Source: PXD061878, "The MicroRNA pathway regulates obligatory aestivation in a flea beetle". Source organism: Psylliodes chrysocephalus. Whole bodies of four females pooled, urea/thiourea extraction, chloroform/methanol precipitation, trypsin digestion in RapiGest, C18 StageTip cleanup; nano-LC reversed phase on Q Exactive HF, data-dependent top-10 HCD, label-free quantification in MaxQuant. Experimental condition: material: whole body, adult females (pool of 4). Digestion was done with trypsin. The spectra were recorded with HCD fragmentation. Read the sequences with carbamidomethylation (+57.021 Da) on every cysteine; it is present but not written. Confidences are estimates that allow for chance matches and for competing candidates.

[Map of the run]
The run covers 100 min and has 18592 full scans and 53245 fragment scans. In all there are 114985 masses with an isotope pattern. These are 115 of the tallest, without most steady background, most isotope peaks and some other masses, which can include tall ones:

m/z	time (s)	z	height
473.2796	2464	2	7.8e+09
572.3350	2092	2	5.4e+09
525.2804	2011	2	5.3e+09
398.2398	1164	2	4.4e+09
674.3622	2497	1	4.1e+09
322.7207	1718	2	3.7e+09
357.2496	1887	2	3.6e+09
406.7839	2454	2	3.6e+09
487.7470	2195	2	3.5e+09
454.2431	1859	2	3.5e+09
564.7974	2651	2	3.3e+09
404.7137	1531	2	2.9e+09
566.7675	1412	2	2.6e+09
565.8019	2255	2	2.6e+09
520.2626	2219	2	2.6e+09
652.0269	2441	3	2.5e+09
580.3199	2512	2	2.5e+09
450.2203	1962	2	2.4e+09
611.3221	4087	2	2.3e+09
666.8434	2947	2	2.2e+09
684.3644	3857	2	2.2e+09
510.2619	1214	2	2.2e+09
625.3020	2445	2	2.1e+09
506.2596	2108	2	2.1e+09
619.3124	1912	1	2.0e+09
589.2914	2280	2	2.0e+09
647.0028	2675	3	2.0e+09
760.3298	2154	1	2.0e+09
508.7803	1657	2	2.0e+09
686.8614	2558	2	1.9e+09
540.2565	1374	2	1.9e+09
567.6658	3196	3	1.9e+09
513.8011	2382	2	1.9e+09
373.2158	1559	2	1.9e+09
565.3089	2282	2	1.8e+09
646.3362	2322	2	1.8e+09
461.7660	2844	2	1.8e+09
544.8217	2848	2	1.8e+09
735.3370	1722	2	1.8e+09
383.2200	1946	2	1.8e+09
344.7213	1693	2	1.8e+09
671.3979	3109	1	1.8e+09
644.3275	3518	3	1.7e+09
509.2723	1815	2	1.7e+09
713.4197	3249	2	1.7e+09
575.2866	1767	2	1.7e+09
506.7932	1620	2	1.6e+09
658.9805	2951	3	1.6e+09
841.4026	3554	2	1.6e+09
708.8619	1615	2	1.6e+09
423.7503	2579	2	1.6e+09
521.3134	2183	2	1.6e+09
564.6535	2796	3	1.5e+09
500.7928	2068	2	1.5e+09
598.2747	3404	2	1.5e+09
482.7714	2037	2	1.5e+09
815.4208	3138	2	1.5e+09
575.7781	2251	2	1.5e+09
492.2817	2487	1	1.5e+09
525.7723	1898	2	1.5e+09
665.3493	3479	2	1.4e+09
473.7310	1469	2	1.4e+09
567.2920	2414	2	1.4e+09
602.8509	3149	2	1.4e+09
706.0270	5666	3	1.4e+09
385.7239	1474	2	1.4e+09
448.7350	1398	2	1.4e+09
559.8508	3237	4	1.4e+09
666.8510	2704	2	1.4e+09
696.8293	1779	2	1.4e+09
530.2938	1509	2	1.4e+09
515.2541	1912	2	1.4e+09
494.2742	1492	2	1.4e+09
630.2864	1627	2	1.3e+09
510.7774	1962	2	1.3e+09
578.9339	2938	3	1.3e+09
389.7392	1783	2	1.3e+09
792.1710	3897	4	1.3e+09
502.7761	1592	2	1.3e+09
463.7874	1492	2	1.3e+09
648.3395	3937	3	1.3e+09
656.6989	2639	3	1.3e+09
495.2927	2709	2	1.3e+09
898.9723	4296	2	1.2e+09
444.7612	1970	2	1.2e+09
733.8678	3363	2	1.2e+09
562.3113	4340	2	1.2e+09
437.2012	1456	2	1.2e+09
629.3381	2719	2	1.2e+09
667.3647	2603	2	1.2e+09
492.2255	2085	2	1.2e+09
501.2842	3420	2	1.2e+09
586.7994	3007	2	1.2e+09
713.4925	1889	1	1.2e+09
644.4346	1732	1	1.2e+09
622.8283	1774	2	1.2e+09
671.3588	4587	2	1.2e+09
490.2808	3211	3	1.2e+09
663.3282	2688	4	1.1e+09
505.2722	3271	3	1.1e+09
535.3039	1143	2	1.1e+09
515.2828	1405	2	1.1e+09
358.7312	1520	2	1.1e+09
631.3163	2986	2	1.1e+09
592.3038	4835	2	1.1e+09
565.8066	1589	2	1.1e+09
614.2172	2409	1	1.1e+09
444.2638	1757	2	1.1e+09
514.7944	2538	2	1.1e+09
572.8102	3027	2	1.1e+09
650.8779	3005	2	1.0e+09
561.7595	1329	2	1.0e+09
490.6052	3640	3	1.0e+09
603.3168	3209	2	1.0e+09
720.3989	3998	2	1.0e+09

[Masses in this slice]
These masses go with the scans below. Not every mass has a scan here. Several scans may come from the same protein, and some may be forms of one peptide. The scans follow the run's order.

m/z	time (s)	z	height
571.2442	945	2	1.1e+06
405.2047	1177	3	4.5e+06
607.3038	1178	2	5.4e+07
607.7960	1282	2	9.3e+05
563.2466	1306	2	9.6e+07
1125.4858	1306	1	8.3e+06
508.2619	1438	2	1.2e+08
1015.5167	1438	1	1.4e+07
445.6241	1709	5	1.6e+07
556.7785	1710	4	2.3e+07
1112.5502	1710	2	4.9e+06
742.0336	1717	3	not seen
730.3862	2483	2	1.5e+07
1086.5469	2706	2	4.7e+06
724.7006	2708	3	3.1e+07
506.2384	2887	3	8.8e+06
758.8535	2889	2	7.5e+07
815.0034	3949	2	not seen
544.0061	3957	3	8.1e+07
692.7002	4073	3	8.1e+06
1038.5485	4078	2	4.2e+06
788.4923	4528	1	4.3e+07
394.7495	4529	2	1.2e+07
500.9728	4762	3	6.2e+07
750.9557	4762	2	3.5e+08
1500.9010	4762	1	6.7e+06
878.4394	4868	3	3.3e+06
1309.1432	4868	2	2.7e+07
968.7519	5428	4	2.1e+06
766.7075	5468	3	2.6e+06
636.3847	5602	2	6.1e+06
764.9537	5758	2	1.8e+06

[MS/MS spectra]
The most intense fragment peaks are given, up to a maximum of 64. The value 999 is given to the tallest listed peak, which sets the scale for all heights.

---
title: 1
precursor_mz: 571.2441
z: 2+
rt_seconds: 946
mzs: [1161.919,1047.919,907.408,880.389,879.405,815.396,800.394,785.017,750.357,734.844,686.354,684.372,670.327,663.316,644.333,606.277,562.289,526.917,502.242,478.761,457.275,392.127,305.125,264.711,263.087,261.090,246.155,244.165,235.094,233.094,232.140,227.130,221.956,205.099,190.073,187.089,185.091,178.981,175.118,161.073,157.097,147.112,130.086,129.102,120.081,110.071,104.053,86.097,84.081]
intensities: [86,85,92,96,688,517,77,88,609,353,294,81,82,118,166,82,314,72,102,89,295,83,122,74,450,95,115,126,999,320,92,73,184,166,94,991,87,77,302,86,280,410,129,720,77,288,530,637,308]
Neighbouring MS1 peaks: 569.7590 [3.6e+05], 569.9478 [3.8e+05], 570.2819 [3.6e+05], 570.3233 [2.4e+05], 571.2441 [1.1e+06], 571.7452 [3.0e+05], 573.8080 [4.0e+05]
What it could be:
1. MMESGM[Oxidation]NVAR [0.99]
Source protein: Pyruvate kinase (PSYICH_LOCUS8214, A0A9P0GF63)
Annotation:
* 235.094 = a2
* 879.405 = y8
* 750.357 = y7
* 104.053 = imm(M)
* 815.396 = y8-CH4SO
* 263.087 = b2
* 175.118 = y1
* 686.354 = y7-CH4SO
* 663.316 = y6
* 246.155 = y2
* 392.127 = b3

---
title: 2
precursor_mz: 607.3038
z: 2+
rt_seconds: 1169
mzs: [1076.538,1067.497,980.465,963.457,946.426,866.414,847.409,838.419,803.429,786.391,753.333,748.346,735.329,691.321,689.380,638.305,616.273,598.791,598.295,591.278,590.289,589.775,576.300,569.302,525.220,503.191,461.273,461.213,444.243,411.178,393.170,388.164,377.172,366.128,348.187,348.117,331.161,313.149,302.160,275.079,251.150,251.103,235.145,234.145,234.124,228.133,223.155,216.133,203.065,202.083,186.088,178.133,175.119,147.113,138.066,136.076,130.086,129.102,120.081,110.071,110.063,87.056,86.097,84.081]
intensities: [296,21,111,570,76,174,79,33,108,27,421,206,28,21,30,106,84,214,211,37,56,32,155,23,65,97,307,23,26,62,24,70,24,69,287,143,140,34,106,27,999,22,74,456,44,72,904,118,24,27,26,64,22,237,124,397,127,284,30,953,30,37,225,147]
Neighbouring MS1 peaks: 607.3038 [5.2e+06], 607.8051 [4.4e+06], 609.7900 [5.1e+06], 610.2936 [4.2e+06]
What it could be:
1. HLCNLDINSK [0.99]
Source protein: Pyruvate kinase (PSYICH_LOCUS8214, A0A9P0GF63)
Annotation:
* 251.150 = b2
* 110.071 = imm(H)
* 223.155 = a2
* 963.457 = y8
* 234.145 = y2
* 753.333 = b6
* 461.273 = y4
* 1076.538 = y9
* 348.187 = y3
* 129.102 = y1-H2O
* 147.113 = y1
* 86.097 = imm(L/I)
* 598.791 = p-NH3++
* 598.295 = p-H2O++
* 866.414 = b7
* 576.300 = y5
* 84.081 = imm(K-NH3)
* 331.161 = y3-NH3
* 130.086 = y1-NH3
* 216.133 = y2-H2O
* 980.465 = b8
* 803.429 = y7
* 638.305 = b5
* 503.191 = internal CNLD
* 946.426 = y8-NH3
* 228.133 = internal NL
* 388.164 = internal LCN
* 525.220 = b4
* 411.178 = b3
* 87.056 = imm(N)
* 838.419 = a7
* 689.380 = y6
* 735.329 = b6-H2O
* 202.083 = internal NS
* 786.391 = y7-NH3
* 275.079 = internal CN
* 444.243 = y4-NH3
* 393.170 = b3-H2O
* 377.172 = b6++
* 1067.497 = b9

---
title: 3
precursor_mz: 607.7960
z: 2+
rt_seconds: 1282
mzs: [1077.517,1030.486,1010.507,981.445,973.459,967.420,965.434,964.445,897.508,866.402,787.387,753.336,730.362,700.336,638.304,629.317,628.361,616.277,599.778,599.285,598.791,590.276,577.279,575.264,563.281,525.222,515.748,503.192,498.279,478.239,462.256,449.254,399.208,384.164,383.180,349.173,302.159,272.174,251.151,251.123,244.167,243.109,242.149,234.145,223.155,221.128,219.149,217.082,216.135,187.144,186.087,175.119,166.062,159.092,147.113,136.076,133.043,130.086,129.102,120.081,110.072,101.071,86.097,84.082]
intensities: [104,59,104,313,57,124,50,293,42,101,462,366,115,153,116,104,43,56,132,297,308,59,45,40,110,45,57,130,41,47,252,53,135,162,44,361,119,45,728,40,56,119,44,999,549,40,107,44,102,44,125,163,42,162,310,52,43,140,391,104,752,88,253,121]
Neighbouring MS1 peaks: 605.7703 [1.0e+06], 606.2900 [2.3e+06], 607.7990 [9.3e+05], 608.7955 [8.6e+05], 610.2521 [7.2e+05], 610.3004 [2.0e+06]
Against scan 2, this peptide measures about 0.98 Da heavier. The peaks in common include that scan's b2, b4, b5, b6, y1 and y2. Shifted by that mass: that scan's b8 to 981.445, y3 to 349.173, y4 to 462.256, y5 to 577.279, y8 to 964.445.
What it could be:
1. HLCNLDIN[Deamidated]SK [0.99]
Source protein: Pyruvate kinase (PSYICH_LOCUS8214, A0A9P0GF63)
Annotation:
* 234.145 = y2
* 110.072 = imm(H)
* 251.151 = b2
* 223.155 = a2
* 787.387 = y7-NH3
* 129.102 = y1-H2O
* 753.336 = b6
* 349.173 = y3
* 981.445 = b8
* 147.113 = y1
* 598.791 = p-H2O++
* 599.285 = p-NH3++
* 964.445 = y8
* 86.097 = imm(L/I)
* 462.256 = y4
* 130.086 = y1-NH3
* 503.192 = internal CNLD
* 84.082 = imm(K-NH3)
* 638.304 = b5
* 1077.517 = y9
* 216.135 = y2-H2O
* 577.279 = y5
* 525.222 = b4
* 133.043 = imm(C(cam))

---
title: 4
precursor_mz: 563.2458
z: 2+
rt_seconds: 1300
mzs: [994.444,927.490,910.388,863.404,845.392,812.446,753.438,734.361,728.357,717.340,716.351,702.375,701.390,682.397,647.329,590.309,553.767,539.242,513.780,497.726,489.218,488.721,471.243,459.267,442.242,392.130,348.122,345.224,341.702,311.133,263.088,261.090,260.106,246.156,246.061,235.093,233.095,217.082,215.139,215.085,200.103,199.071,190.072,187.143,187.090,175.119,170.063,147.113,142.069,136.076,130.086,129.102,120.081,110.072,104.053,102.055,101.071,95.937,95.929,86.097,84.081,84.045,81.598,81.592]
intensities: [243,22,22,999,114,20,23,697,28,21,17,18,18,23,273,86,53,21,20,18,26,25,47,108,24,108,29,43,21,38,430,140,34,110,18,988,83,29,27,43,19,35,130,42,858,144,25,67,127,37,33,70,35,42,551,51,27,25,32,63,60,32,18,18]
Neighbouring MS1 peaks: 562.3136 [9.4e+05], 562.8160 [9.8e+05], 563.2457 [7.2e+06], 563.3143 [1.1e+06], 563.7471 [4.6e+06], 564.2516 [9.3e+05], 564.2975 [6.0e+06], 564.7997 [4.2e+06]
Relative to scan 1, the neutral mass is about 16.00 Da lighter. The peaks in common include that scan's b2, b3, y1 and y2. Moved by the same mass: scan 1's y6 to 647.329, y7 to 734.361, y8 to 863.404.
What it could be:
1. MMESGMNVAR [0.99]
Source protein: Pyruvate kinase (PSYICH_LOCUS8214, A0A9P0GF63)
Annotation:
* 863.404 = y8
* 235.093 = a2
* 734.361 = y7
* 104.053 = imm(M)
* 263.088 = b2
* 647.329 = y6
* 994.444 = y9
* 175.119 = y1
* 261.090 = internal ME
* 845.392 = y8-H2O
* 246.156 = y2
* 459.267 = y4
* 392.130 = b3
* 590.309 = y5
* 233.095 = internal ME-CO
* 102.055 = imm(E)
* 345.224 = y3
* 199.071 = internal ES-H2O
* 84.045 = imm(E-H2O)
* 217.082 = internal ES
* 348.122 = internal MES
* 489.218 = y9-H2O++ iso1
* 488.721 = y9-H2O++
* 442.242 = y4-NH3
* 717.340 = y7-NH3
* 497.726 = y9++
* 716.351 = y7-H2O

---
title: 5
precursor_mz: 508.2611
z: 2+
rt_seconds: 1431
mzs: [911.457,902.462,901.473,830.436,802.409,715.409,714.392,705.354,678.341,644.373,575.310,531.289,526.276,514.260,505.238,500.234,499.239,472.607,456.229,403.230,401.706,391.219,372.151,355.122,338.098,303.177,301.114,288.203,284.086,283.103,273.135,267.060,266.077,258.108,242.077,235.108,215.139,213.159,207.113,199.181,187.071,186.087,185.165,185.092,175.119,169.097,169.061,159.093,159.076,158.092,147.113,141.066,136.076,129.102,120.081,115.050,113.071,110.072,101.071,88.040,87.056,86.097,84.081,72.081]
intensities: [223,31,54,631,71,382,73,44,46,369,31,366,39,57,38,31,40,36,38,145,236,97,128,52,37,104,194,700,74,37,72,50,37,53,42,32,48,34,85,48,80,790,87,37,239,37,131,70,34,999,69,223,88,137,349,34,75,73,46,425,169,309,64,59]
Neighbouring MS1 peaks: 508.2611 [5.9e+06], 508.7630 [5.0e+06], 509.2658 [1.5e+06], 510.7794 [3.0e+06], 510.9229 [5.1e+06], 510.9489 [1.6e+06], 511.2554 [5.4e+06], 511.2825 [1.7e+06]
What it could be:
1. NADALQDIR [0.99]
Source protein: Pyruvate kinase (PSYICH_LOCUS8214, A0A9P0GF63)
Annotation:
* 158.092 = a2
* 186.087 = b2
* 288.203 = y2
* 830.436 = y7
* 88.040 = imm(D)
* 715.409 = y6
* 644.373 = y5
* 531.289 = y4
* 86.097 = imm(L/I)
* 175.119 = y1
* 301.114 = b3
* 87.056 = a1
* 403.230 = y3
* 169.061 = b2-NH3
* 372.151 = b4
* 187.071 = internal AD
* 284.086 = b3-NH3
* 514.260 = y4-NH3
* 901.473 = y8
* 258.108 = internal ADA
* 355.122 = b4-NH3
* 101.071 = imm(Q)
* 283.103 = b3-H2O
* 159.076 = internal AD-CO

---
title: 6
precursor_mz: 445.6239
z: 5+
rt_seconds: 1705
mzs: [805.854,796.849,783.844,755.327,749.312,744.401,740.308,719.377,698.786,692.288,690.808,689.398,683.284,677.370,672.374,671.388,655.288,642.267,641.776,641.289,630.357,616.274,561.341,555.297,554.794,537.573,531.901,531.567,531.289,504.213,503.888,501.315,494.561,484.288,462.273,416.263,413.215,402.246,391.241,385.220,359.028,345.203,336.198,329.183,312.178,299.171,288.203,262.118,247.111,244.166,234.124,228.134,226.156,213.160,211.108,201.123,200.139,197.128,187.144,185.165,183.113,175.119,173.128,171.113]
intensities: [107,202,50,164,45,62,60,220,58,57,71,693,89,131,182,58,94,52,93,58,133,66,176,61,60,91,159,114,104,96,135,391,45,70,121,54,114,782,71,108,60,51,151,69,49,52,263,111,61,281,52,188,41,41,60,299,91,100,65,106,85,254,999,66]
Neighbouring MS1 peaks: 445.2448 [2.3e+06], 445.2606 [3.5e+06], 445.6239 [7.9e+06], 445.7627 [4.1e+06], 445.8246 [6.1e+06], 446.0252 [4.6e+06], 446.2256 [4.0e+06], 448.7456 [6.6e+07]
What it could be:
1. LNFSHGSHEYHAETIVNIR [0.99]
Source protein: Pyruvate kinase (PSYICH_LOCUS8214, A0A9P0GF63)
Annotation:
* 402.246 = y3
* 501.315 = y4
* 288.203 = y2
* 175.119 = y1
* 796.849 = b14-H2O++
* 228.134 = b2
* 755.327 = b13++
* 503.888 = b13+++
* 385.220 = y3-NH3
* 805.854 = b14++
* 655.288 = b11++
* 537.573 = b14+++
* 200.139 = a2
* 690.808 = b12++
* 484.288 = y4-NH3
* 211.108 = b2-NH3
Likely co-fragmented peptide: FNVDLQR [z=2] - b2 262.118, y3 416.263, y4 531.289, y5 630.357, y6 744.401

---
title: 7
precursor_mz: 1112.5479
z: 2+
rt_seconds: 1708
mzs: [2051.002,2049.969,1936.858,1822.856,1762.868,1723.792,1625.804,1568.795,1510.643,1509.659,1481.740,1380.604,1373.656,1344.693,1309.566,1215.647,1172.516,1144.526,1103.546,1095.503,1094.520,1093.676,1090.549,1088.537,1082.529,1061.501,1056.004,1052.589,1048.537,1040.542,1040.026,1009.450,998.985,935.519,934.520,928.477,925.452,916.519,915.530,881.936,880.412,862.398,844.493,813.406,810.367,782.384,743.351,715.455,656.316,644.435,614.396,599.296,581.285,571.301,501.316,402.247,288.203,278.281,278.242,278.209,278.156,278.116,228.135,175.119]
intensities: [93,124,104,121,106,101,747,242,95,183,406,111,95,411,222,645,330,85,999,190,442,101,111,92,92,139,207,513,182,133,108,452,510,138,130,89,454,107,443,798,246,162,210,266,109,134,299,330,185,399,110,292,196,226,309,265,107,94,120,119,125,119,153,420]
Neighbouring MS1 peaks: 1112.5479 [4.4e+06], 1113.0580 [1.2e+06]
The same neutral mass as scan 6, at another charge and at about the same time. The peaks in common include that scan's b2, y1, y2, y3 and y4.
What it could be:
1. LNFSHGSHEYHAETIVNIR [0.99]
Source protein: Pyruvate kinase (PSYICH_LOCUS8214, A0A9P0GF63)
Annotation:
* 1103.546 = p-H2O++
* 881.936 = y15++
* 1625.804 = y14
* 1215.647 = y10
* 1052.589 = y9
* 998.985 = y17++
* 925.452 = y16++
* 1009.450 = b9
* 915.530 = y8
* 175.119 = y1
* 1344.693 = y11
* 1481.740 = y12
* 715.455 = y6
* 1172.516 = b10
* 501.316 = y4
* 743.351 = b7
* 599.296 = b5
* 813.406 = y14++
* 402.247 = y3
* 880.412 = b8
* 1568.795 = y13
* 571.301 = a5
* 1309.566 = b11
* 844.493 = y7
* 1056.004 = y18++
* 581.285 = b5-H2O
* 656.316 = b6
* 1509.659 = b13
* 862.398 = b15++
* 228.135 = b2
* 2049.969 = b18
* 1822.856 = b16
* 1380.604 = b12
* 614.396 = y5
* 288.203 = y2
* 1762.868 = y15
* 1723.792 = b15
* 1144.526 = a10

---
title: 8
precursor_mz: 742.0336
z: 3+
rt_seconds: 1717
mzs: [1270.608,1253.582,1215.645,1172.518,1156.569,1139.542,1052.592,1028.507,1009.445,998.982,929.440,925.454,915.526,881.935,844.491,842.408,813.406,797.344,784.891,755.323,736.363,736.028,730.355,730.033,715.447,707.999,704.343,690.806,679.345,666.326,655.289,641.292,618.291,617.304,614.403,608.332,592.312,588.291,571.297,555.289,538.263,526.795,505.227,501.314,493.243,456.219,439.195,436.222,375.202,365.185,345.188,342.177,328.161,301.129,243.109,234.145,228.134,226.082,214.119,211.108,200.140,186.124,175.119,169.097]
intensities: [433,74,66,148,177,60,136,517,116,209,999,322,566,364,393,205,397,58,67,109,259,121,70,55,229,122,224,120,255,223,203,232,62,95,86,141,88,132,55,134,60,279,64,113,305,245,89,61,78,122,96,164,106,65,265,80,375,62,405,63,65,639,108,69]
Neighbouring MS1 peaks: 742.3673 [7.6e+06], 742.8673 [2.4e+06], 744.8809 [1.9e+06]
Same neutral mass as scan 7, at another charge and at about the same time. Recurring here: scan 7's y7, y8, y9, y10, y14++, y15++, y16++ and y17++.
What it could be:
1. LNFSHGSHEYHAETIVNIR [0.99]
Source protein: Pyruvate kinase (PSYICH_LOCUS8214, A0A9P0GF63)
Annotation:
* 915.526 = y8
* 813.406 = y14++
* 844.491 = y7
* 228.134 = b2
* 881.935 = y15++
* 925.454 = y16++
* 526.795 = y9++
* 736.363 = p-NH3+++
* 715.447 = y6
* 704.343 = y18+++
* 666.326 = y17+++
* 998.982 = y17++
* 655.289 = b11++
* 1172.518 = b10
* 608.332 = y10++
* 1052.592 = y9
* 736.028 = p-H2O+++
* 690.806 = b12++
* 1009.445 = b9
* 501.314 = y4
* 755.323 = b13++
* 175.119 = y1
* 617.304 = y16+++
* 439.195 = internal HAET
* 614.403 = y5
* 375.202 = b3
* 784.891 = y13++
* 1215.645 = y10
* 200.140 = a2
* 301.129 = internal YH
* 505.227 = b9++
* 211.108 = b2-NH3
* 797.344 = b14-NH3++
Likely co-fragmented peptide: NVNQVSYSVGAMSK [z=2] - b2 214.119, y2 234.145, b3 328.161, y3 365.185, y4 436.222, b4 456.219, y5 493.243, b5 555.289, y6 592.312, y7 679.345, y8 842.408, y9 929.440, y10 1028.507, y11 1156.569, y12 1270.608

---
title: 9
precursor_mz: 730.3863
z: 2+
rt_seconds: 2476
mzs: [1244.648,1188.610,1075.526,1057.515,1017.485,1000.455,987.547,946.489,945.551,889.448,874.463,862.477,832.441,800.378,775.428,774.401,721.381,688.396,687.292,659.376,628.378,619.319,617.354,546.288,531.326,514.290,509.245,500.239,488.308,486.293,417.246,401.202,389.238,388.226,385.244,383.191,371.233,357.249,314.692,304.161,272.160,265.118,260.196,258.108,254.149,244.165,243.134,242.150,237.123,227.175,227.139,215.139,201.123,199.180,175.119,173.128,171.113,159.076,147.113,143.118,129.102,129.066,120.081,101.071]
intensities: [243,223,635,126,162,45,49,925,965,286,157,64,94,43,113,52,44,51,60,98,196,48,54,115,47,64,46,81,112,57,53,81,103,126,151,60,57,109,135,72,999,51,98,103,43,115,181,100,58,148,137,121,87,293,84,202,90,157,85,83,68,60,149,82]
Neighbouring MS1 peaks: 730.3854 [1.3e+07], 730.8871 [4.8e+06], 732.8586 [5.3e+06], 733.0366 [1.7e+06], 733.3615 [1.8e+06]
What it could be:
1. TGLLEGGGSAEVELK [0.99]
Source protein: Pyruvate kinase (PSYICH_LOCUS8214, A0A9P0GF63)
Annotation:
* 272.160 = b3
* 946.489 = y10
* 1075.526 = y11
* 199.180 = internal LL-CO
* 1188.610 = y12
* 243.134 = internal LE
* 159.076 = b2
* 385.244 = b4
* 227.175 = internal LL
* 1057.515 = y11-H2O
* 215.139 = internal LE-CO
* 244.165 = a3
* 488.308 = y4
* 357.249 = a4
* 389.238 = y3
* 260.196 = y2
* 832.441 = y8
* 171.113 = internal GL
* 147.113 = y1
* 143.118 = internal GL-CO
* 129.102 = y1-H2O
* 514.290 = b5
* 486.293 = a5
* 371.233 = y3-H2O
* 617.354 = y5
* 721.381 = p-H2O++
* 254.149 = b3-H2O

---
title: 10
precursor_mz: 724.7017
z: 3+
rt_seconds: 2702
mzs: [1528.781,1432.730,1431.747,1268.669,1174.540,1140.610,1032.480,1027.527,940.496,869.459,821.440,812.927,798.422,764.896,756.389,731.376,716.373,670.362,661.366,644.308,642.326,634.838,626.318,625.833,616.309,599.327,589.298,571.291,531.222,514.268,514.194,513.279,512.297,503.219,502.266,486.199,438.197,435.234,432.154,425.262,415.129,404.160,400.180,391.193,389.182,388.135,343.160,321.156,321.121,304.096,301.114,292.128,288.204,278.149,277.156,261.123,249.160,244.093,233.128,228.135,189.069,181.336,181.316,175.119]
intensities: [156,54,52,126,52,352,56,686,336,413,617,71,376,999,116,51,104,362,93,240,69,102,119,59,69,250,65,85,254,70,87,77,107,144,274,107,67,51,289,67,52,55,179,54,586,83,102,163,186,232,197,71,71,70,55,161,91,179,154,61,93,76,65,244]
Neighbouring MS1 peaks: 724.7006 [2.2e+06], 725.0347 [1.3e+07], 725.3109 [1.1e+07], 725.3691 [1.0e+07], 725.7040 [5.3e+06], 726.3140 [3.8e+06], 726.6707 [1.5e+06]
What it could be:
1. MGDQVLPYQLSAAQASSHLR [0.99]
Source protein: Pyruvate kinase (PSYICH_LOCUS8214, A0A9P0GF63)
Annotation:
* 764.896 = y14++
* 1027.527 = y10
* 821.440 = y15++
* 389.182 = internal PYQ
* 869.459 = y8
* 798.422 = y7
* 670.362 = y6
* 1140.610 = y11
* 940.496 = y9
* 432.154 = b4
* 502.266 = internal LPYQ
* 531.222 = b5
* 599.327 = y5
* 175.119 = y1
* 644.308 = b6
* 304.096 = b3
* 301.114 = internal GDQ
* 244.093 = internal DQ
* 400.180 = internal GDQV
* 261.123 = internal PY
* 1528.781 = y14
* 233.128 = internal PY-CO
* 1268.669 = y12
* 756.389 = y14-NH3++
* 512.297 = y4
* 716.373 = y13++
* 343.160 = internal DQV
* 634.838 = y12++
* 189.069 = b2
* 514.194 = b5-NH3
* 288.204 = y2
* 292.128 = internal YQ
* 812.927 = y15-NH3++
* 514.268 = y10++
* 616.309 = a6
* 425.262 = y3
* 589.298 = internal PYQLS
* 228.135 = internal QV
* 625.833 = y12-H2O++
* 1032.480 = b9
* 404.160 = a4
* 1431.747 = y13
* 415.129 = b4-NH3
* 435.234 = y8++

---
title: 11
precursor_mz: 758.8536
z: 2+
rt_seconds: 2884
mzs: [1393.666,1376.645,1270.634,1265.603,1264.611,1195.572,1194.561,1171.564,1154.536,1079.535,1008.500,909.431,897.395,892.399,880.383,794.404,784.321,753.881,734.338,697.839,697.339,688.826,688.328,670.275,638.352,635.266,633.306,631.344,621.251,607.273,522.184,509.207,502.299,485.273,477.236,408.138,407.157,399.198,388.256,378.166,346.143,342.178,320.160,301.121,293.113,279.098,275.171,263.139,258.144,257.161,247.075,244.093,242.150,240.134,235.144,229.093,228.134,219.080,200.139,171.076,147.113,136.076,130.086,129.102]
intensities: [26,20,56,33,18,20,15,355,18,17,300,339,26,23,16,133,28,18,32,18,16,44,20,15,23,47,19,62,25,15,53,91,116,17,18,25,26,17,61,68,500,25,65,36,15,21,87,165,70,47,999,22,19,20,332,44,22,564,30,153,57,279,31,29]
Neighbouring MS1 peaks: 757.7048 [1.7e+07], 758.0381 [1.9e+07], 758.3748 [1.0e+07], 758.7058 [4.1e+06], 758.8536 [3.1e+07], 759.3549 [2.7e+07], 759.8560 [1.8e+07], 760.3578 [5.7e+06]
What it could be:
1. DMVYVDYENIQK [0.99]
Source protein: Pyruvate kinase (PSYICH_LOCUS8214, A0A9P0GF63)
Annotation:
* 247.075 = b2
* 219.080 = a2
* 346.143 = b3
* 1171.564 = y9
* 909.431 = y7
* 235.144 = internal VY-CO
* 1008.500 = y8
* 136.076 = imm(Y)
* 263.139 = internal VY
* 794.404 = y6
* 502.299 = y4
* 509.207 = b4
* 275.171 = y2
* 258.144 = y2-NH3
* 378.166 = internal YVD
* 631.344 = y5
* 388.256 = y3
* 147.113 = y1
* 1270.634 = y10
* 522.184 = internal DYEN
* 257.161 = y2-H2O
* 130.086 = y1-NH3
* 200.139 = internal NI-CO
* 129.102 = y1-H2O
* 407.157 = internal YEN
* 408.138 = internal DYE
* 892.399 = y7-NH3
* 228.134 = internal NI
* 244.093 = internal EN
* 279.098 = internal DY
* 242.150 = internal IQ
* 477.236 = internal VYVD
* 1154.536 = y9-NH3
* 485.273 = y4-NH3
* 293.113 = internal YE

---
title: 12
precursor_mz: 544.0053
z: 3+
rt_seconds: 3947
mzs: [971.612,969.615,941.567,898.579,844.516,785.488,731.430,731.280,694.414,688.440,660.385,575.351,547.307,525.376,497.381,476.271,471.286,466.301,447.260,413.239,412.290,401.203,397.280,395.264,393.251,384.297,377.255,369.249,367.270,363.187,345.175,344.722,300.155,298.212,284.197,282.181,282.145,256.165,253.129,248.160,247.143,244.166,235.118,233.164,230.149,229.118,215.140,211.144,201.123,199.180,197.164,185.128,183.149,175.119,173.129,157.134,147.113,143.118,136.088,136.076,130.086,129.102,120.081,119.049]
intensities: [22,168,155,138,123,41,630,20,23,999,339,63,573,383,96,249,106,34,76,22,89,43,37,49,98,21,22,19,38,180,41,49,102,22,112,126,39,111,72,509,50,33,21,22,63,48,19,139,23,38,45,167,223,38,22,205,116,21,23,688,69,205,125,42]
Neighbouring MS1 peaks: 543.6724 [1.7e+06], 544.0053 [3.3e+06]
What it could be:
1. KIGIIYPLAIALDTK via the M+1 peak [0.99]
Source protein: Pyruvate kinase (PSYICH_LOCUS8214, A0A9P0GF63)
Annotation:
* 688.440 = b6
* 136.076 = imm(Y)
* 731.430 = y7
* 547.307 = y5
* 248.160 = y2
* 525.376 = b5
* 660.385 = y6
* 476.271 = y4
* 183.149 = internal PL-CO
* 157.134 = internal LA-CO
* 129.102 = y1-H2O
* 363.187 = y3
* 969.615 = b9
* 185.128 = internal LA
* 941.567 = y9
* 211.144 = internal PL
* 898.579 = b8
* 282.181 = b3-NH3
* 844.516 = y8
* 147.113 = y1
* 284.197 = internal IGI
* 256.165 = internal AIA
* 471.286 = y9++
* 300.155 = internal ALD
* 393.251 = b7++
* 497.381 = a5
* 412.290 = b4
* 447.260 = internal GIIY
* 130.086 = y1-NH3
* 230.149 = y2-H2O
* 344.722 = b6++
* 395.264 = b4-NH3
* 229.118 = internal LD
* 401.203 = internal ALDT
* 785.488 = b7
* 345.175 = y3-H2O
* 397.280 = internal IGII
* 466.301 = internal PLAIA
* 694.414 = y13++
* 201.123 = internal LD-CO
* 413.239 = internal IALD
* 298.212 = internal LAI
* 384.297 = a4
* 369.249 = internal LAIA

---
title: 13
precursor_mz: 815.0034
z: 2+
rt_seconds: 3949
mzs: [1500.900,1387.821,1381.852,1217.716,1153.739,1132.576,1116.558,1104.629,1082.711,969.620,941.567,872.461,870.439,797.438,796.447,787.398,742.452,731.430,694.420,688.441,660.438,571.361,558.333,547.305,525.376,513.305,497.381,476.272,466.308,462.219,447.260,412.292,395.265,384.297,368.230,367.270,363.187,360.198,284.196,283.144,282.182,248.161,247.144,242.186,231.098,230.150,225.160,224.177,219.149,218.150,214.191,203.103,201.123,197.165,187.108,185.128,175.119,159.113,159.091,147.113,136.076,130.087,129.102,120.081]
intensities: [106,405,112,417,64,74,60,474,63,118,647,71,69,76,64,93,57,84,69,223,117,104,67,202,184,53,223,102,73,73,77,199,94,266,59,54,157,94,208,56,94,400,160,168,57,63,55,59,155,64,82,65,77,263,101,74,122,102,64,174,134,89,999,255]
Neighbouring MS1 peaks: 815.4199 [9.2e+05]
What it could be:
1. KIGIIYPLAIALDTK [0.99]
Source protein: Pyruvate kinase (PSYICH_LOCUS8214, A0A9P0GF63)
Annotation:
* 129.102 = y1-H2O
* 941.567 = y9
* 1104.629 = y10
* 1217.716 = y11
* 1387.821 = y13
* 248.161 = y2
* 384.297 = a4
* 688.441 = b6
* 497.381 = a5
* 284.196 = internal IGI
* 547.305 = y5
* 412.292 = b4
* 525.376 = b5
* 147.113 = y1
* 242.186 = b2
* 363.187 = y3
* 136.076 = imm(Y)
* 969.620 = b9
* 1381.852 = b13
* 1500.900 = y14
* 476.272 = y4
* 282.182 = b3-NH3
* 395.265 = b4-NH3
* 130.087 = y1-NH3
* 731.430 = y7
* 214.191 = a2
* 447.260 = internal GIIY
* 185.128 = internal LA
* 694.420 = y13++
* 1153.739 = b11
* 230.150 = y2-H2O
* 224.177 = b2-H2O
* 225.160 = b2-NH3

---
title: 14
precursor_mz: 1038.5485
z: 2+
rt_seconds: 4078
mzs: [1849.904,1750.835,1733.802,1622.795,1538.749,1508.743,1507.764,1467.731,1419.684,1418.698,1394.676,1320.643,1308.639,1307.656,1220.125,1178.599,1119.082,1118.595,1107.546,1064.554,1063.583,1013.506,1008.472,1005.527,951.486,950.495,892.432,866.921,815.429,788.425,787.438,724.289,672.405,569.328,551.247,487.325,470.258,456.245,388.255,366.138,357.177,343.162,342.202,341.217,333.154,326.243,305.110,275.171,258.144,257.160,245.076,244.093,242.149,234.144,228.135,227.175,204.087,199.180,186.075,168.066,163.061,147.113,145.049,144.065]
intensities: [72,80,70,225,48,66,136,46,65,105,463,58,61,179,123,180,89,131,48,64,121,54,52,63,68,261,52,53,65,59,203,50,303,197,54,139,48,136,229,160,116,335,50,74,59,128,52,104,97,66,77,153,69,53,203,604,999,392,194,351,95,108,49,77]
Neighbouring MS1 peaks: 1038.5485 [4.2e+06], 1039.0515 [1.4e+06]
What it could be:
1. IIVQDLSEDLYDGQVLQK [0.99]
Source protein: Calponin-homology (CH) domain-containing protein (PSYICH_LOCUS15188, A0A9P0DBP2)
Annotation:
* 227.175 = b2
* 1394.676 = y12
* 199.180 = a2
* 343.162 = internal VQD
* 672.405 = y6
* 950.495 = y8
* 388.255 = y3
* 1622.795 = y14
* 228.135 = internal VQ
* 787.438 = y7
* 569.328 = b5
* 1178.599 = y10
* 1307.656 = y11
* 244.093 = internal QD
* 487.325 = y4
* 1507.764 = y13
* 456.245 = internal IVQD
* 326.243 = b3
* 1063.583 = y9
* 357.177 = internal QDL
* 147.113 = y1
* 275.171 = y2
* 258.144 = y2-NH3
* 1750.835 = y15
* 245.076 = internal ED
* 341.217 = internal IVQ
* 1849.904 = y16
* 1733.802 = y15-NH3
* 242.149 = internal LQ
* 257.160 = y2-H2O
* 1013.506 = b9
* 866.921 = y15-H2O++

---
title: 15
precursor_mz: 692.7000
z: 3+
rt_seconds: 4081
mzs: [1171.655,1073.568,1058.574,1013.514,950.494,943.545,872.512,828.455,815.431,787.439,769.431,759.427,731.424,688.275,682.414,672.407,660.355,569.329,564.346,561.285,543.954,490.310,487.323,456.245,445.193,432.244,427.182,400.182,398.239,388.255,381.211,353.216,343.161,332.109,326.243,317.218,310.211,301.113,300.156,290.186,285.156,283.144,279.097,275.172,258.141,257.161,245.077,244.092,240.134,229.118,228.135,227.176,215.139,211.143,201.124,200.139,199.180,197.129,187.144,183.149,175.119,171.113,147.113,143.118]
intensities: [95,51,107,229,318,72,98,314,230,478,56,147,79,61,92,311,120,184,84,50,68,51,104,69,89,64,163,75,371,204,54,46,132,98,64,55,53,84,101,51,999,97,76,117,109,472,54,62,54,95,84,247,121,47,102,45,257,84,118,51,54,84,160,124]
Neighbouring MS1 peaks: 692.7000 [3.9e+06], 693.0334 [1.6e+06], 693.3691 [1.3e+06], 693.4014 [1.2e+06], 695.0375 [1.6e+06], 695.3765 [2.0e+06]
The same neutral mass as scan 14, in a different charge state and at about the same time. Shared peaks include scan 14's b9, y1, y2, y3, y4, y6, y7 and y8.
What it could be:
1. IIVQDLSEDLYDGQVLQK [0.99]
Source protein: Calponin-homology (CH) domain-containing protein (PSYICH_LOCUS15188, A0A9P0DBP2)
Annotation:
* 285.156 = internal GQV
* 787.439 = y7
* 257.161 = y2-H2O
* 398.239 = internal GQVL
* 950.494 = y8
* 672.407 = y6
* 199.180 = a2
* 227.176 = b2
* 1013.514 = b9
* 388.255 = y3
* 569.329 = b5
* 147.113 = y1
* 343.161 = internal VQD
* 275.172 = y2
* 258.141 = y2-NH3
* 487.323 = y4
* 332.109 = internal SED
* 682.414 = b6
* 445.193 = internal DLSE
* 301.113 = internal DGQ
* 400.182 = internal DGQV
* 456.245 = internal IVQD
* 326.243 = b3

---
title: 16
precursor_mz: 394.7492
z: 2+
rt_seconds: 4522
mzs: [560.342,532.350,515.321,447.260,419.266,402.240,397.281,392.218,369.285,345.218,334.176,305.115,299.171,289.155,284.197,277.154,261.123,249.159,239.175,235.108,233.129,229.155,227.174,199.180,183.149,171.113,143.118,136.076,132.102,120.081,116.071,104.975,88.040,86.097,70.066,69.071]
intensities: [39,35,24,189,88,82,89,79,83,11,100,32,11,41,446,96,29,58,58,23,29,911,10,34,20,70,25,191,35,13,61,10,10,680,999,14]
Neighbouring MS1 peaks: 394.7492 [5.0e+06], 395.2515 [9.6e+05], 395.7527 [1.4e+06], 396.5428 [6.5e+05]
What it could be:
1. IGIIYPL [0.95]
Source protein: Pyruvate kinase (PSYICH_LOCUS8214, A0A9P0GF63)
Annotation:
* 70.066 = imm(P)
* 229.155 = y2
* 86.097 = imm(L/I)
* 284.197 = b3
* 136.076 = imm(Y)
* 447.260 = internal GIIY
* 277.154 = internal IY
* 397.281 = b4
* 369.285 = a4
* 392.218 = y3
* 171.113 = b2
* 249.159 = internal IY-CO
* 560.342 = b5
* 132.102 = y1
* 532.350 = a5
* 199.180 = internal II-CO
* 261.123 = internal YP
* 233.129 = internal YP-CO
* 143.118 = a2
* 227.174 = internal II

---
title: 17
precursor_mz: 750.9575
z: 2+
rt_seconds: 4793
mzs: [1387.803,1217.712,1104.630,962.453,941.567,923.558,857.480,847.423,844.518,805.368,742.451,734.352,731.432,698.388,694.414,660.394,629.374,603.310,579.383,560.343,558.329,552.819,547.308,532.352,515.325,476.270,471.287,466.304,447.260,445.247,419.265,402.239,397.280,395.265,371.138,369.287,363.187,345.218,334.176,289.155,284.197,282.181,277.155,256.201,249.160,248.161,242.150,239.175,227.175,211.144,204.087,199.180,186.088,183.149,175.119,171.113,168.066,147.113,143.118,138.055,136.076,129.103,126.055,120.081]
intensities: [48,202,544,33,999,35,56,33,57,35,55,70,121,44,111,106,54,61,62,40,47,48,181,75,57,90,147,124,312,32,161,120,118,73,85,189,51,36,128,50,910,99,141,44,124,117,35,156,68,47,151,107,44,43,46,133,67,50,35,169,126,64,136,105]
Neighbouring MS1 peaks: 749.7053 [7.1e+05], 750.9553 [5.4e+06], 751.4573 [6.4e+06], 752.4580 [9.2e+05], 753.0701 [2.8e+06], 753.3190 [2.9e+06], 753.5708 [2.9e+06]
Against scan 13, this peptide measures about 128.09 Da lighter. The peaks in common include that scan's y3, y4, y5, y7, y9, y10, y11 and y13++. Moved by the same mass: scan 13's b4 to 284.197 (b3 here), b5 to 397.280 (b4 here), b6 to 560.343 (b5 here).
What it could be:
1. IGIIYPLAIALDTK [0.99]
Source protein: Pyruvate kinase (PSYICH_LOCUS8214, A0A9P0GF63)
Annotation:
* 941.567 = y9
* 284.197 = b3
* 1104.630 = y10
* 447.260 = internal GIIY
* 1217.712 = y11
* 369.287 = a4
* 547.308 = y5
* 471.287 = y9++
* 277.155 = internal IY
* 171.113 = b2
* 136.076 = imm(Y)
* 249.160 = internal IY-CO
* 466.304 = internal PLAIA
* 731.432 = y7
* 397.280 = b4
* 248.161 = y2
* 694.414 = y13++
* 199.180 = internal II-CO
* 660.394 = y6
* 282.181 = internal PLA
* 476.270 = y4
* 532.352 = a5
* 395.265 = internal PLAI
* 227.175 = internal II
* 129.103 = y1-H2O
* 579.383 = internal PLAIAL
* 844.518 = y8
* 363.187 = y3
* 147.113 = y1
* 552.819 = y10++
* 211.144 = internal PL
* 256.201 = a3
* 183.149 = internal PL-CO
* 560.343 = b5
* 923.558 = y9-H2O
* 143.118 = a2
* 445.247 = internal YPLA

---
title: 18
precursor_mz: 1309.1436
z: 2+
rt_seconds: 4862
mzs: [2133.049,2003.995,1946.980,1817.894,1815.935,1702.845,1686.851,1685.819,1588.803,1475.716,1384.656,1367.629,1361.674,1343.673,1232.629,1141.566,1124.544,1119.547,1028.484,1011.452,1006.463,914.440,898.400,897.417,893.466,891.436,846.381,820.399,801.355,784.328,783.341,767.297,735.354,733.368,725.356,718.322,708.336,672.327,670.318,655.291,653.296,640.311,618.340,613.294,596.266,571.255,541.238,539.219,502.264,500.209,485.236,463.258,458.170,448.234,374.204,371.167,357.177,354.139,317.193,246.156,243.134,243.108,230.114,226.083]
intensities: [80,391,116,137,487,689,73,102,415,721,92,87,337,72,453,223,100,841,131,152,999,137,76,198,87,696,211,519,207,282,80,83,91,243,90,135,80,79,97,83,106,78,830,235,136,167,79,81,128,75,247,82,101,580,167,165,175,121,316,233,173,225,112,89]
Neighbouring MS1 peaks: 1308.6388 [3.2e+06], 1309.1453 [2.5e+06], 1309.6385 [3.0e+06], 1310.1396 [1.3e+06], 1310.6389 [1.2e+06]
What it could be:
1. IENQQGMLNLNEIIDASDGIMAAR via the M+1 peak [0.99]
Source protein: Pyruvate kinase (PSYICH_LOCUS8214, A0A9P0GF63)
Annotation:
* 1006.463 = y10
* 1119.547 = y11
* 618.340 = y6
* 1475.716 = y14
* 891.436 = y9
* 1702.845 = y16
* 448.234 = y4
* 820.399 = y8
* 1815.935 = y17
* 1232.629 = y12
* 1588.803 = y15
* 2003.995 = y19
* 1361.674 = y13
* 317.193 = y3
* 784.328 = b7-NH3
* 485.236 = b4
* 733.368 = y7
* 613.294 = b5
* 246.156 = y2
* 243.108 = internal NQ
* 1141.566 = b10
* 801.355 = b7
* 897.417 = b8-NH3
* 357.177 = b3
* 243.134 = b2
* 371.167 = internal NQQ
* 1011.452 = b9-NH3
* 914.440 = b8
* 596.266 = b5-NH3
* 1028.484 = b9
* 1946.980 = y18
* 653.296 = b6-NH3
* 1685.819 = y16-NH3
* 1124.544 = b10-NH3
* 670.318 = b6
* 1384.656 = b12
* 1367.629 = b12-NH3
* 783.341 = b7-H2O
* 500.209 = internal ENQQ
* 1343.673 = y13-H2O

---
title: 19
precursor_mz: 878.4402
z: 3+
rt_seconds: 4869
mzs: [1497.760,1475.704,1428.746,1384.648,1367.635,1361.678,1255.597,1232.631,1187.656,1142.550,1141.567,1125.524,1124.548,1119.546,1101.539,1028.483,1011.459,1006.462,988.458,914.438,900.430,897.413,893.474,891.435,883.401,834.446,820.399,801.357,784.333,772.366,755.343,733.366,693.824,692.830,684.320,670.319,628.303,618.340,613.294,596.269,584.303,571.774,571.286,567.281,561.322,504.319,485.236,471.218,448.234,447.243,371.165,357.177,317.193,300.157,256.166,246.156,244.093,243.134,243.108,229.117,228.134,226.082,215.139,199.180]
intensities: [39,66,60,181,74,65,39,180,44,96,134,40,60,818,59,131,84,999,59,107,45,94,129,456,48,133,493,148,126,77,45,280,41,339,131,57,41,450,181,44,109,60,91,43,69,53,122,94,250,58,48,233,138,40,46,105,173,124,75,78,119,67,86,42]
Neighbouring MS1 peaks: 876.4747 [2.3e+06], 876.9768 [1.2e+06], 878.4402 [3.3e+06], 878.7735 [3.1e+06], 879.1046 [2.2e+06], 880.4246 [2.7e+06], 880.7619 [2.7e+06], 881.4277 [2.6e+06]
What it could be:
1. IENQQGM[Oxidation]LNLNEIIDASDGIMAAR via the M+1 peak [0.90]
Source protein: Pyruvate kinase (PSYICH_LOCUS8214, A0A9P0GF63)
Annotation:
* 1006.462 = y10
* 1119.546 = y11
* 820.399 = y8
* 891.435 = y9
* 618.340 = y6
* 733.366 = y7
* 448.234 = y4
* 357.177 = b3
* 613.294 = b5
* 1232.631 = y12
* 244.093 = internal EN
* 317.193 = y3
* 243.134 = b2
* 485.236 = b4
* 228.134 = internal LN
* 246.156 = y2
* 471.218 = internal NLNE
* 215.139 = a2
* 229.117 = internal ID
* 243.108 = internal NQ
* 561.322 = y5
* 226.082 = internal EN-H2O
* 1475.704 = y14
* 1361.678 = y13
* 1101.539 = y11-H2O
* 988.458 = y10-H2O
* 670.319 = b6
* 371.165 = internal NQQ
* 596.269 = b5-NH3
* 300.157 = internal IDA

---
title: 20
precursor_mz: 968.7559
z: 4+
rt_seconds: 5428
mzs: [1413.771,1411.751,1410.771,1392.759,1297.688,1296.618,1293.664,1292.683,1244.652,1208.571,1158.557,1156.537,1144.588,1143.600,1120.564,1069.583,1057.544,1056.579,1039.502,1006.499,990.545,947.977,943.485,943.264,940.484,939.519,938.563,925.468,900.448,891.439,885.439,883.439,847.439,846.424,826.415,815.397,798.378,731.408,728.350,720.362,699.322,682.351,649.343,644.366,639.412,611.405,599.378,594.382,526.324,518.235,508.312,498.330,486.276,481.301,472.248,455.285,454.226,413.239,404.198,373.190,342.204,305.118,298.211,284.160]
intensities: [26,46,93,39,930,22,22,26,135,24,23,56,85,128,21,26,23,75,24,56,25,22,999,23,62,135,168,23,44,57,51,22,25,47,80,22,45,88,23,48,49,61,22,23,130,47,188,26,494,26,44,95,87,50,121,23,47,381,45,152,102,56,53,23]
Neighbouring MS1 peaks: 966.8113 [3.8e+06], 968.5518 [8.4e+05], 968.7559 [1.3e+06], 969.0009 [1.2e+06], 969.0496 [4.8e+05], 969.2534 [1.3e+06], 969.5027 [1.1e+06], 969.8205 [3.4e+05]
What it could be:
1. LVCLPNEIGCLTSLQTLALSENSLTSLPDSLENLR via the M+1 peak [0.85]
Source protein: Leucine-rich repeat protein soc-2 homolog (PSYICH_LOCUS10366, A0A9P0CUY7)
Annotation:
* 943.485 = y8
* 373.190 = b3
* 1244.652 = y11
* 1143.600 = y10
* 472.248 = y8++
* 731.408 = y6
* 486.276 = b4
* 826.415 = b7
* 1056.579 = y9
* 1156.537 = b10
* 298.211 = internal LAL
* 846.424 = y7
* 1292.683 = y24-H2O++
* 925.468 = y8-H2O
* 644.366 = y5

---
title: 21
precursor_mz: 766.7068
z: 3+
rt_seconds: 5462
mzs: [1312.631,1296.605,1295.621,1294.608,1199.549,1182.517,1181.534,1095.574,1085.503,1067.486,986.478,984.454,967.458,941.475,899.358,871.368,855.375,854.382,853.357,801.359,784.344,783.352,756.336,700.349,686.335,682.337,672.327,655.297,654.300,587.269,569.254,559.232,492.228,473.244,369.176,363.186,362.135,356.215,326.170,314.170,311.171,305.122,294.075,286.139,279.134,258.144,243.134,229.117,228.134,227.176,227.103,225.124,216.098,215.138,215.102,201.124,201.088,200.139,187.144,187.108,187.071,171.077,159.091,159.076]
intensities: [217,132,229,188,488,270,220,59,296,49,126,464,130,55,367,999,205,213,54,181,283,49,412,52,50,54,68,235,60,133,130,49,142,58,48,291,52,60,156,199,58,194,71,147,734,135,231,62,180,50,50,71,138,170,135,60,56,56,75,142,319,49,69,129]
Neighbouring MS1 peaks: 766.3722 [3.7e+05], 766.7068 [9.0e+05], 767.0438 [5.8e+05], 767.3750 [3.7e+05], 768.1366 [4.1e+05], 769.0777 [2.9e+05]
What it could be:
1. ADVDGTLEAILNTLDTYESEK via the M+1 peak [0.99]
Source protein: Tr-type G domain-containing protein (PSYICH_LOCUS3598, A0A9P0CN06)
Annotation:
* 871.368 = y7
* 1199.549 = y10
* 984.454 = y8
* 756.336 = y6
* 187.071 = b2
* 1085.503 = y9
* 363.186 = y3
* 1182.517 = y10-NH3
* 655.297 = y5
* 243.134 = internal LE
* 1295.621 = y11-NH3
* 1181.534 = y10-H2O
* 1312.631 = y11
* 854.382 = b9-H2O
* 314.170 = internal LEA
* 1294.608 = y11-H2O
* 801.359 = b8
* 228.134 = internal LN
* 215.138 = internal TL
* 286.139 = b3
* 187.108 = internal DV-CO
* 492.228 = y4
* 216.098 = internal NT
* 215.102 = internal DV
* 258.144 = a3
* 967.458 = b10-H2O
* 159.076 = a2
* 187.144 = internal TL-CO
* 225.124 = internal LE-H2O
* 672.327 = b7
* 229.117 = internal LD
* 654.300 = b7-H2O
* 201.124 = internal LD-CO
* 200.139 = internal LN-CO
* 201.088 = internal EA
* 853.357 = y7-H2O
* 227.176 = internal IL
* 559.232 = b6
* 1067.486 = y9-H2O
* 783.352 = b8-H2O

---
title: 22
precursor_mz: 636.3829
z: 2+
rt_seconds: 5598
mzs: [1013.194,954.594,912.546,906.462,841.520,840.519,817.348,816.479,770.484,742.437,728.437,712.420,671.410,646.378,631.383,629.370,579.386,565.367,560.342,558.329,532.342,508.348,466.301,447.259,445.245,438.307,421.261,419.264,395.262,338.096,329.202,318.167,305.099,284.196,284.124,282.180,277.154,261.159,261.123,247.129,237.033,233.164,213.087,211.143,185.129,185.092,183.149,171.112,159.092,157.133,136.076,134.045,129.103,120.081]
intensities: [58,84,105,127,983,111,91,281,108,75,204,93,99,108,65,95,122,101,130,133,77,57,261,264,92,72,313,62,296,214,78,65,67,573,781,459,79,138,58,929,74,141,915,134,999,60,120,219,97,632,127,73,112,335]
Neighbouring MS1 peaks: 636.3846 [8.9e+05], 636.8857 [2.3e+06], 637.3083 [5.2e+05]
Relative to scan 17, the neutral mass is about 229.15 Da lighter. The peaks in common include scan 17's b2, b3 and b5. Shifted by that mass: that scan's y4 to 247.129 (y2 here), y5 to 318.167 (y3 here), y9 to 712.420 (y7 here).
What it could be:
1. IGIIYPLAIALD [0.98]
Source protein: Pyruvate kinase (PSYICH_LOCUS8214, A0A9P0GF63)
Annotation:
* 841.520 = b8
* 247.129 = y2
* 284.196 = b3
* 282.180 = internal PLA
* 395.262 = internal PLAI
* 447.259 = internal GIIY
* 466.301 = internal PLAIA
* 171.112 = b2
* 560.342 = b5
* 136.076 = imm(Y)
* 579.386 = internal PLAIAL
* 770.484 = b7
* 712.420 = y7
* 445.245 = internal YPLA
* 954.594 = b9
* 134.045 = y1
* 318.167 = y3

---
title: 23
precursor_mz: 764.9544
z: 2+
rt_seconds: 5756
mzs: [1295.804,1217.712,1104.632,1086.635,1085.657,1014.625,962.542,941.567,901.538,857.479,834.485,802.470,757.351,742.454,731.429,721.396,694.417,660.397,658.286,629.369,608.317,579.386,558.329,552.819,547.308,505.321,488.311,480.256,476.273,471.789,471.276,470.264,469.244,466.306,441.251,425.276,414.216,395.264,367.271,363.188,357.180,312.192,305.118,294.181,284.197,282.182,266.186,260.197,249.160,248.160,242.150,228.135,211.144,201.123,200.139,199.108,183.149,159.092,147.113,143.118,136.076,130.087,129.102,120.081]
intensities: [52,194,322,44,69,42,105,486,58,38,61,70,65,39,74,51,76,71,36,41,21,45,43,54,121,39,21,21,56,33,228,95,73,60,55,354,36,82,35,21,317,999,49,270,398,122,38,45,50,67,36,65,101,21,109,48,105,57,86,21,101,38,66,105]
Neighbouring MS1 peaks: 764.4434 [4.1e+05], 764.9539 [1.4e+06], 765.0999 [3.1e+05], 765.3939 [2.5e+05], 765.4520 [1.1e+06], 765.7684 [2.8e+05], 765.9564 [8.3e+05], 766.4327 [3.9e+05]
Against scan 17, the neutral mass is about 27.99 Da heavier. Shared peaks include that scan's y5, y6, y7, y9, y10, y10++, y11 and y13++. Shifted by that mass: that scan's b2 to 199.108, b3 to 312.192, b4 to 425.276.
What it could be:
1. [Formyl]-IGIIYPLAIALDTK [0.90]
Source protein: Pyruvate kinase (PSYICH_LOCUS8214, A0A9P0GF63)
Annotation:
* 312.192 = b3
* 941.567 = y9
* 284.197 = a3
* 425.276 = b4
* 1104.632 = y10
* 294.181 = b3-H2O
* 1217.712 = y11
* 282.182 = internal PLA
* 547.308 = y5
* 183.149 = internal PL-CO
* 136.076 = imm(Y)
* 211.144 = internal PL
* 147.113 = y1
* 395.264 = internal PLAI
* 694.417 = y13++
* 731.429 = y7
* 660.397 = y6
* 248.160 = y2
* 129.102 = y1-H2O
* 466.306 = internal PLAIA
* 476.273 = y4
* 552.819 = y10++
* 199.108 = b2
* 579.386 = internal PLAIAL
* 130.087 = y1-NH3
* 363.188 = y3

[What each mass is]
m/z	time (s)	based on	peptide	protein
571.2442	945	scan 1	MMESGM[Oxidation]NVAR	Pyruvate kinase (A0A9P0GF63)
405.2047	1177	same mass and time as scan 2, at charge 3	HLCNLDINSK	Pyruvate kinase (A0A9P0GF63)
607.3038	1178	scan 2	HLCNLDINSK	Pyruvate kinase (A0A9P0GF63)
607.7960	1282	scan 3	HLCNLDIN[Deamidated]SK	Pyruvate kinase (A0A9P0GF63)
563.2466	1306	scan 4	MMESGMNVAR	Pyruvate kinase (A0A9P0GF63)
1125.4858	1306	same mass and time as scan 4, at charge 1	MMESGMNVAR	Pyruvate kinase (A0A9P0GF63)
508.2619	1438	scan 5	NADALQDIR	Pyruvate kinase (A0A9P0GF63)
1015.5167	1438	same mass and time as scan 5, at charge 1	NADALQDIR	Pyruvate kinase (A0A9P0GF63)
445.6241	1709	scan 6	LNFSHGSHEYHAETIVNIR	Pyruvate kinase (A0A9P0GF63)
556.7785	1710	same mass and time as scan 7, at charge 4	LNFSHGSHEYHAETIVNIR	Pyruvate kinase (A0A9P0GF63)
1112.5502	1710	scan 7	LNFSHGSHEYHAETIVNIR	Pyruvate kinase (A0A9P0GF63)
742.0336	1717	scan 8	LNFSHGSHEYHAETIVNIR	Pyruvate kinase (A0A9P0GF63)
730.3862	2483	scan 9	TGLLEGGGSAEVELK	Pyruvate kinase (A0A9P0GF63)
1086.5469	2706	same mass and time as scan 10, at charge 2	MGDQVLPYQLSAAQASSHLR	Pyruvate kinase (A0A9P0GF63)
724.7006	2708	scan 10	MGDQVLPYQLSAAQASSHLR	Pyruvate kinase (A0A9P0GF63)
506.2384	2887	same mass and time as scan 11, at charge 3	DMVYVDYENIQK	Pyruvate kinase (A0A9P0GF63)
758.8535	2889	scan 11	DMVYVDYENIQK	Pyruvate kinase (A0A9P0GF63)
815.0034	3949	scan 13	KIGIIYPLAIALDTK	Pyruvate kinase (A0A9P0GF63)
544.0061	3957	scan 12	KIGIIYPLAIALDTK via the M+1 peak	Pyruvate kinase (A0A9P0GF63)
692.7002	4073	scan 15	IIVQDLSEDLYDGQVLQK	Calponin-homology (CH) domain-containing protein (A0A9P0DBP2)
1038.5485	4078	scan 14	IIVQDLSEDLYDGQVLQK	Calponin-homology (CH) domain-containing protein (A0A9P0DBP2)
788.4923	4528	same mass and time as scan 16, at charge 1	IGIIYPL	Pyruvate kinase (A0A9P0GF63)
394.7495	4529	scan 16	IGIIYPL	Pyruvate kinase (A0A9P0GF63)
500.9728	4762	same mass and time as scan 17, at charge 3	IGIIYPLAIALDTK	Pyruvate kinase (A0A9P0GF63)
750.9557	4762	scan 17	IGIIYPLAIALDTK	Pyruvate kinase (A0A9P0GF63)
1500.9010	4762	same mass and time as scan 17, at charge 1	IGIIYPLAIALDTK	Pyruvate kinase (A0A9P0GF63)
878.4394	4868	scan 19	IENQQGM[Oxidation]LNLNEIIDASDGIMAAR via the M+1 peak	Pyruvate kinase (A0A9P0GF63)
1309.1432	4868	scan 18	IENQQGMLNLNEIIDASDGIMAAR via the M+1 peak	Pyruvate kinase (A0A9P0GF63)
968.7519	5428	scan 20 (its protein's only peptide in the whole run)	LVCLPNEIGCLTSLQTLALSENSLTSLPDSLENLR via the M+1 peak	Leucine-rich repeat protein soc-2 homolog (A0A9P0CUY7) (rests on one peptide)
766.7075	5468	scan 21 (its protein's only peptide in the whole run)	ADVDGTLEAILNTLDTYESEK via the M+1 peak	Tr-type G domain-containing protein (A0A9P0CN06) (rests on one peptide)
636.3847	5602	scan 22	IGIIYPLAIALD	Pyruvate kinase (A0A9P0GF63)
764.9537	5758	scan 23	[Formyl]-IGIIYPLAIALDTK	Pyruvate kinase (A0A9P0GF63)

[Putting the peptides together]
- Scans 1, 2, 3, 4, 5, 6, 7, 8, 9, 10, 11, 12, 13, 16, 17, 18, 19, 22 and 23: 12 peptides of Pyruvate kinase (PSYICH_LOCUS8214, A0A9P0GF63). These scans cover residues 63-92, 118-146, 155-169, 175-189, 209-220, 286-294 and 310-333 of its 510 residues.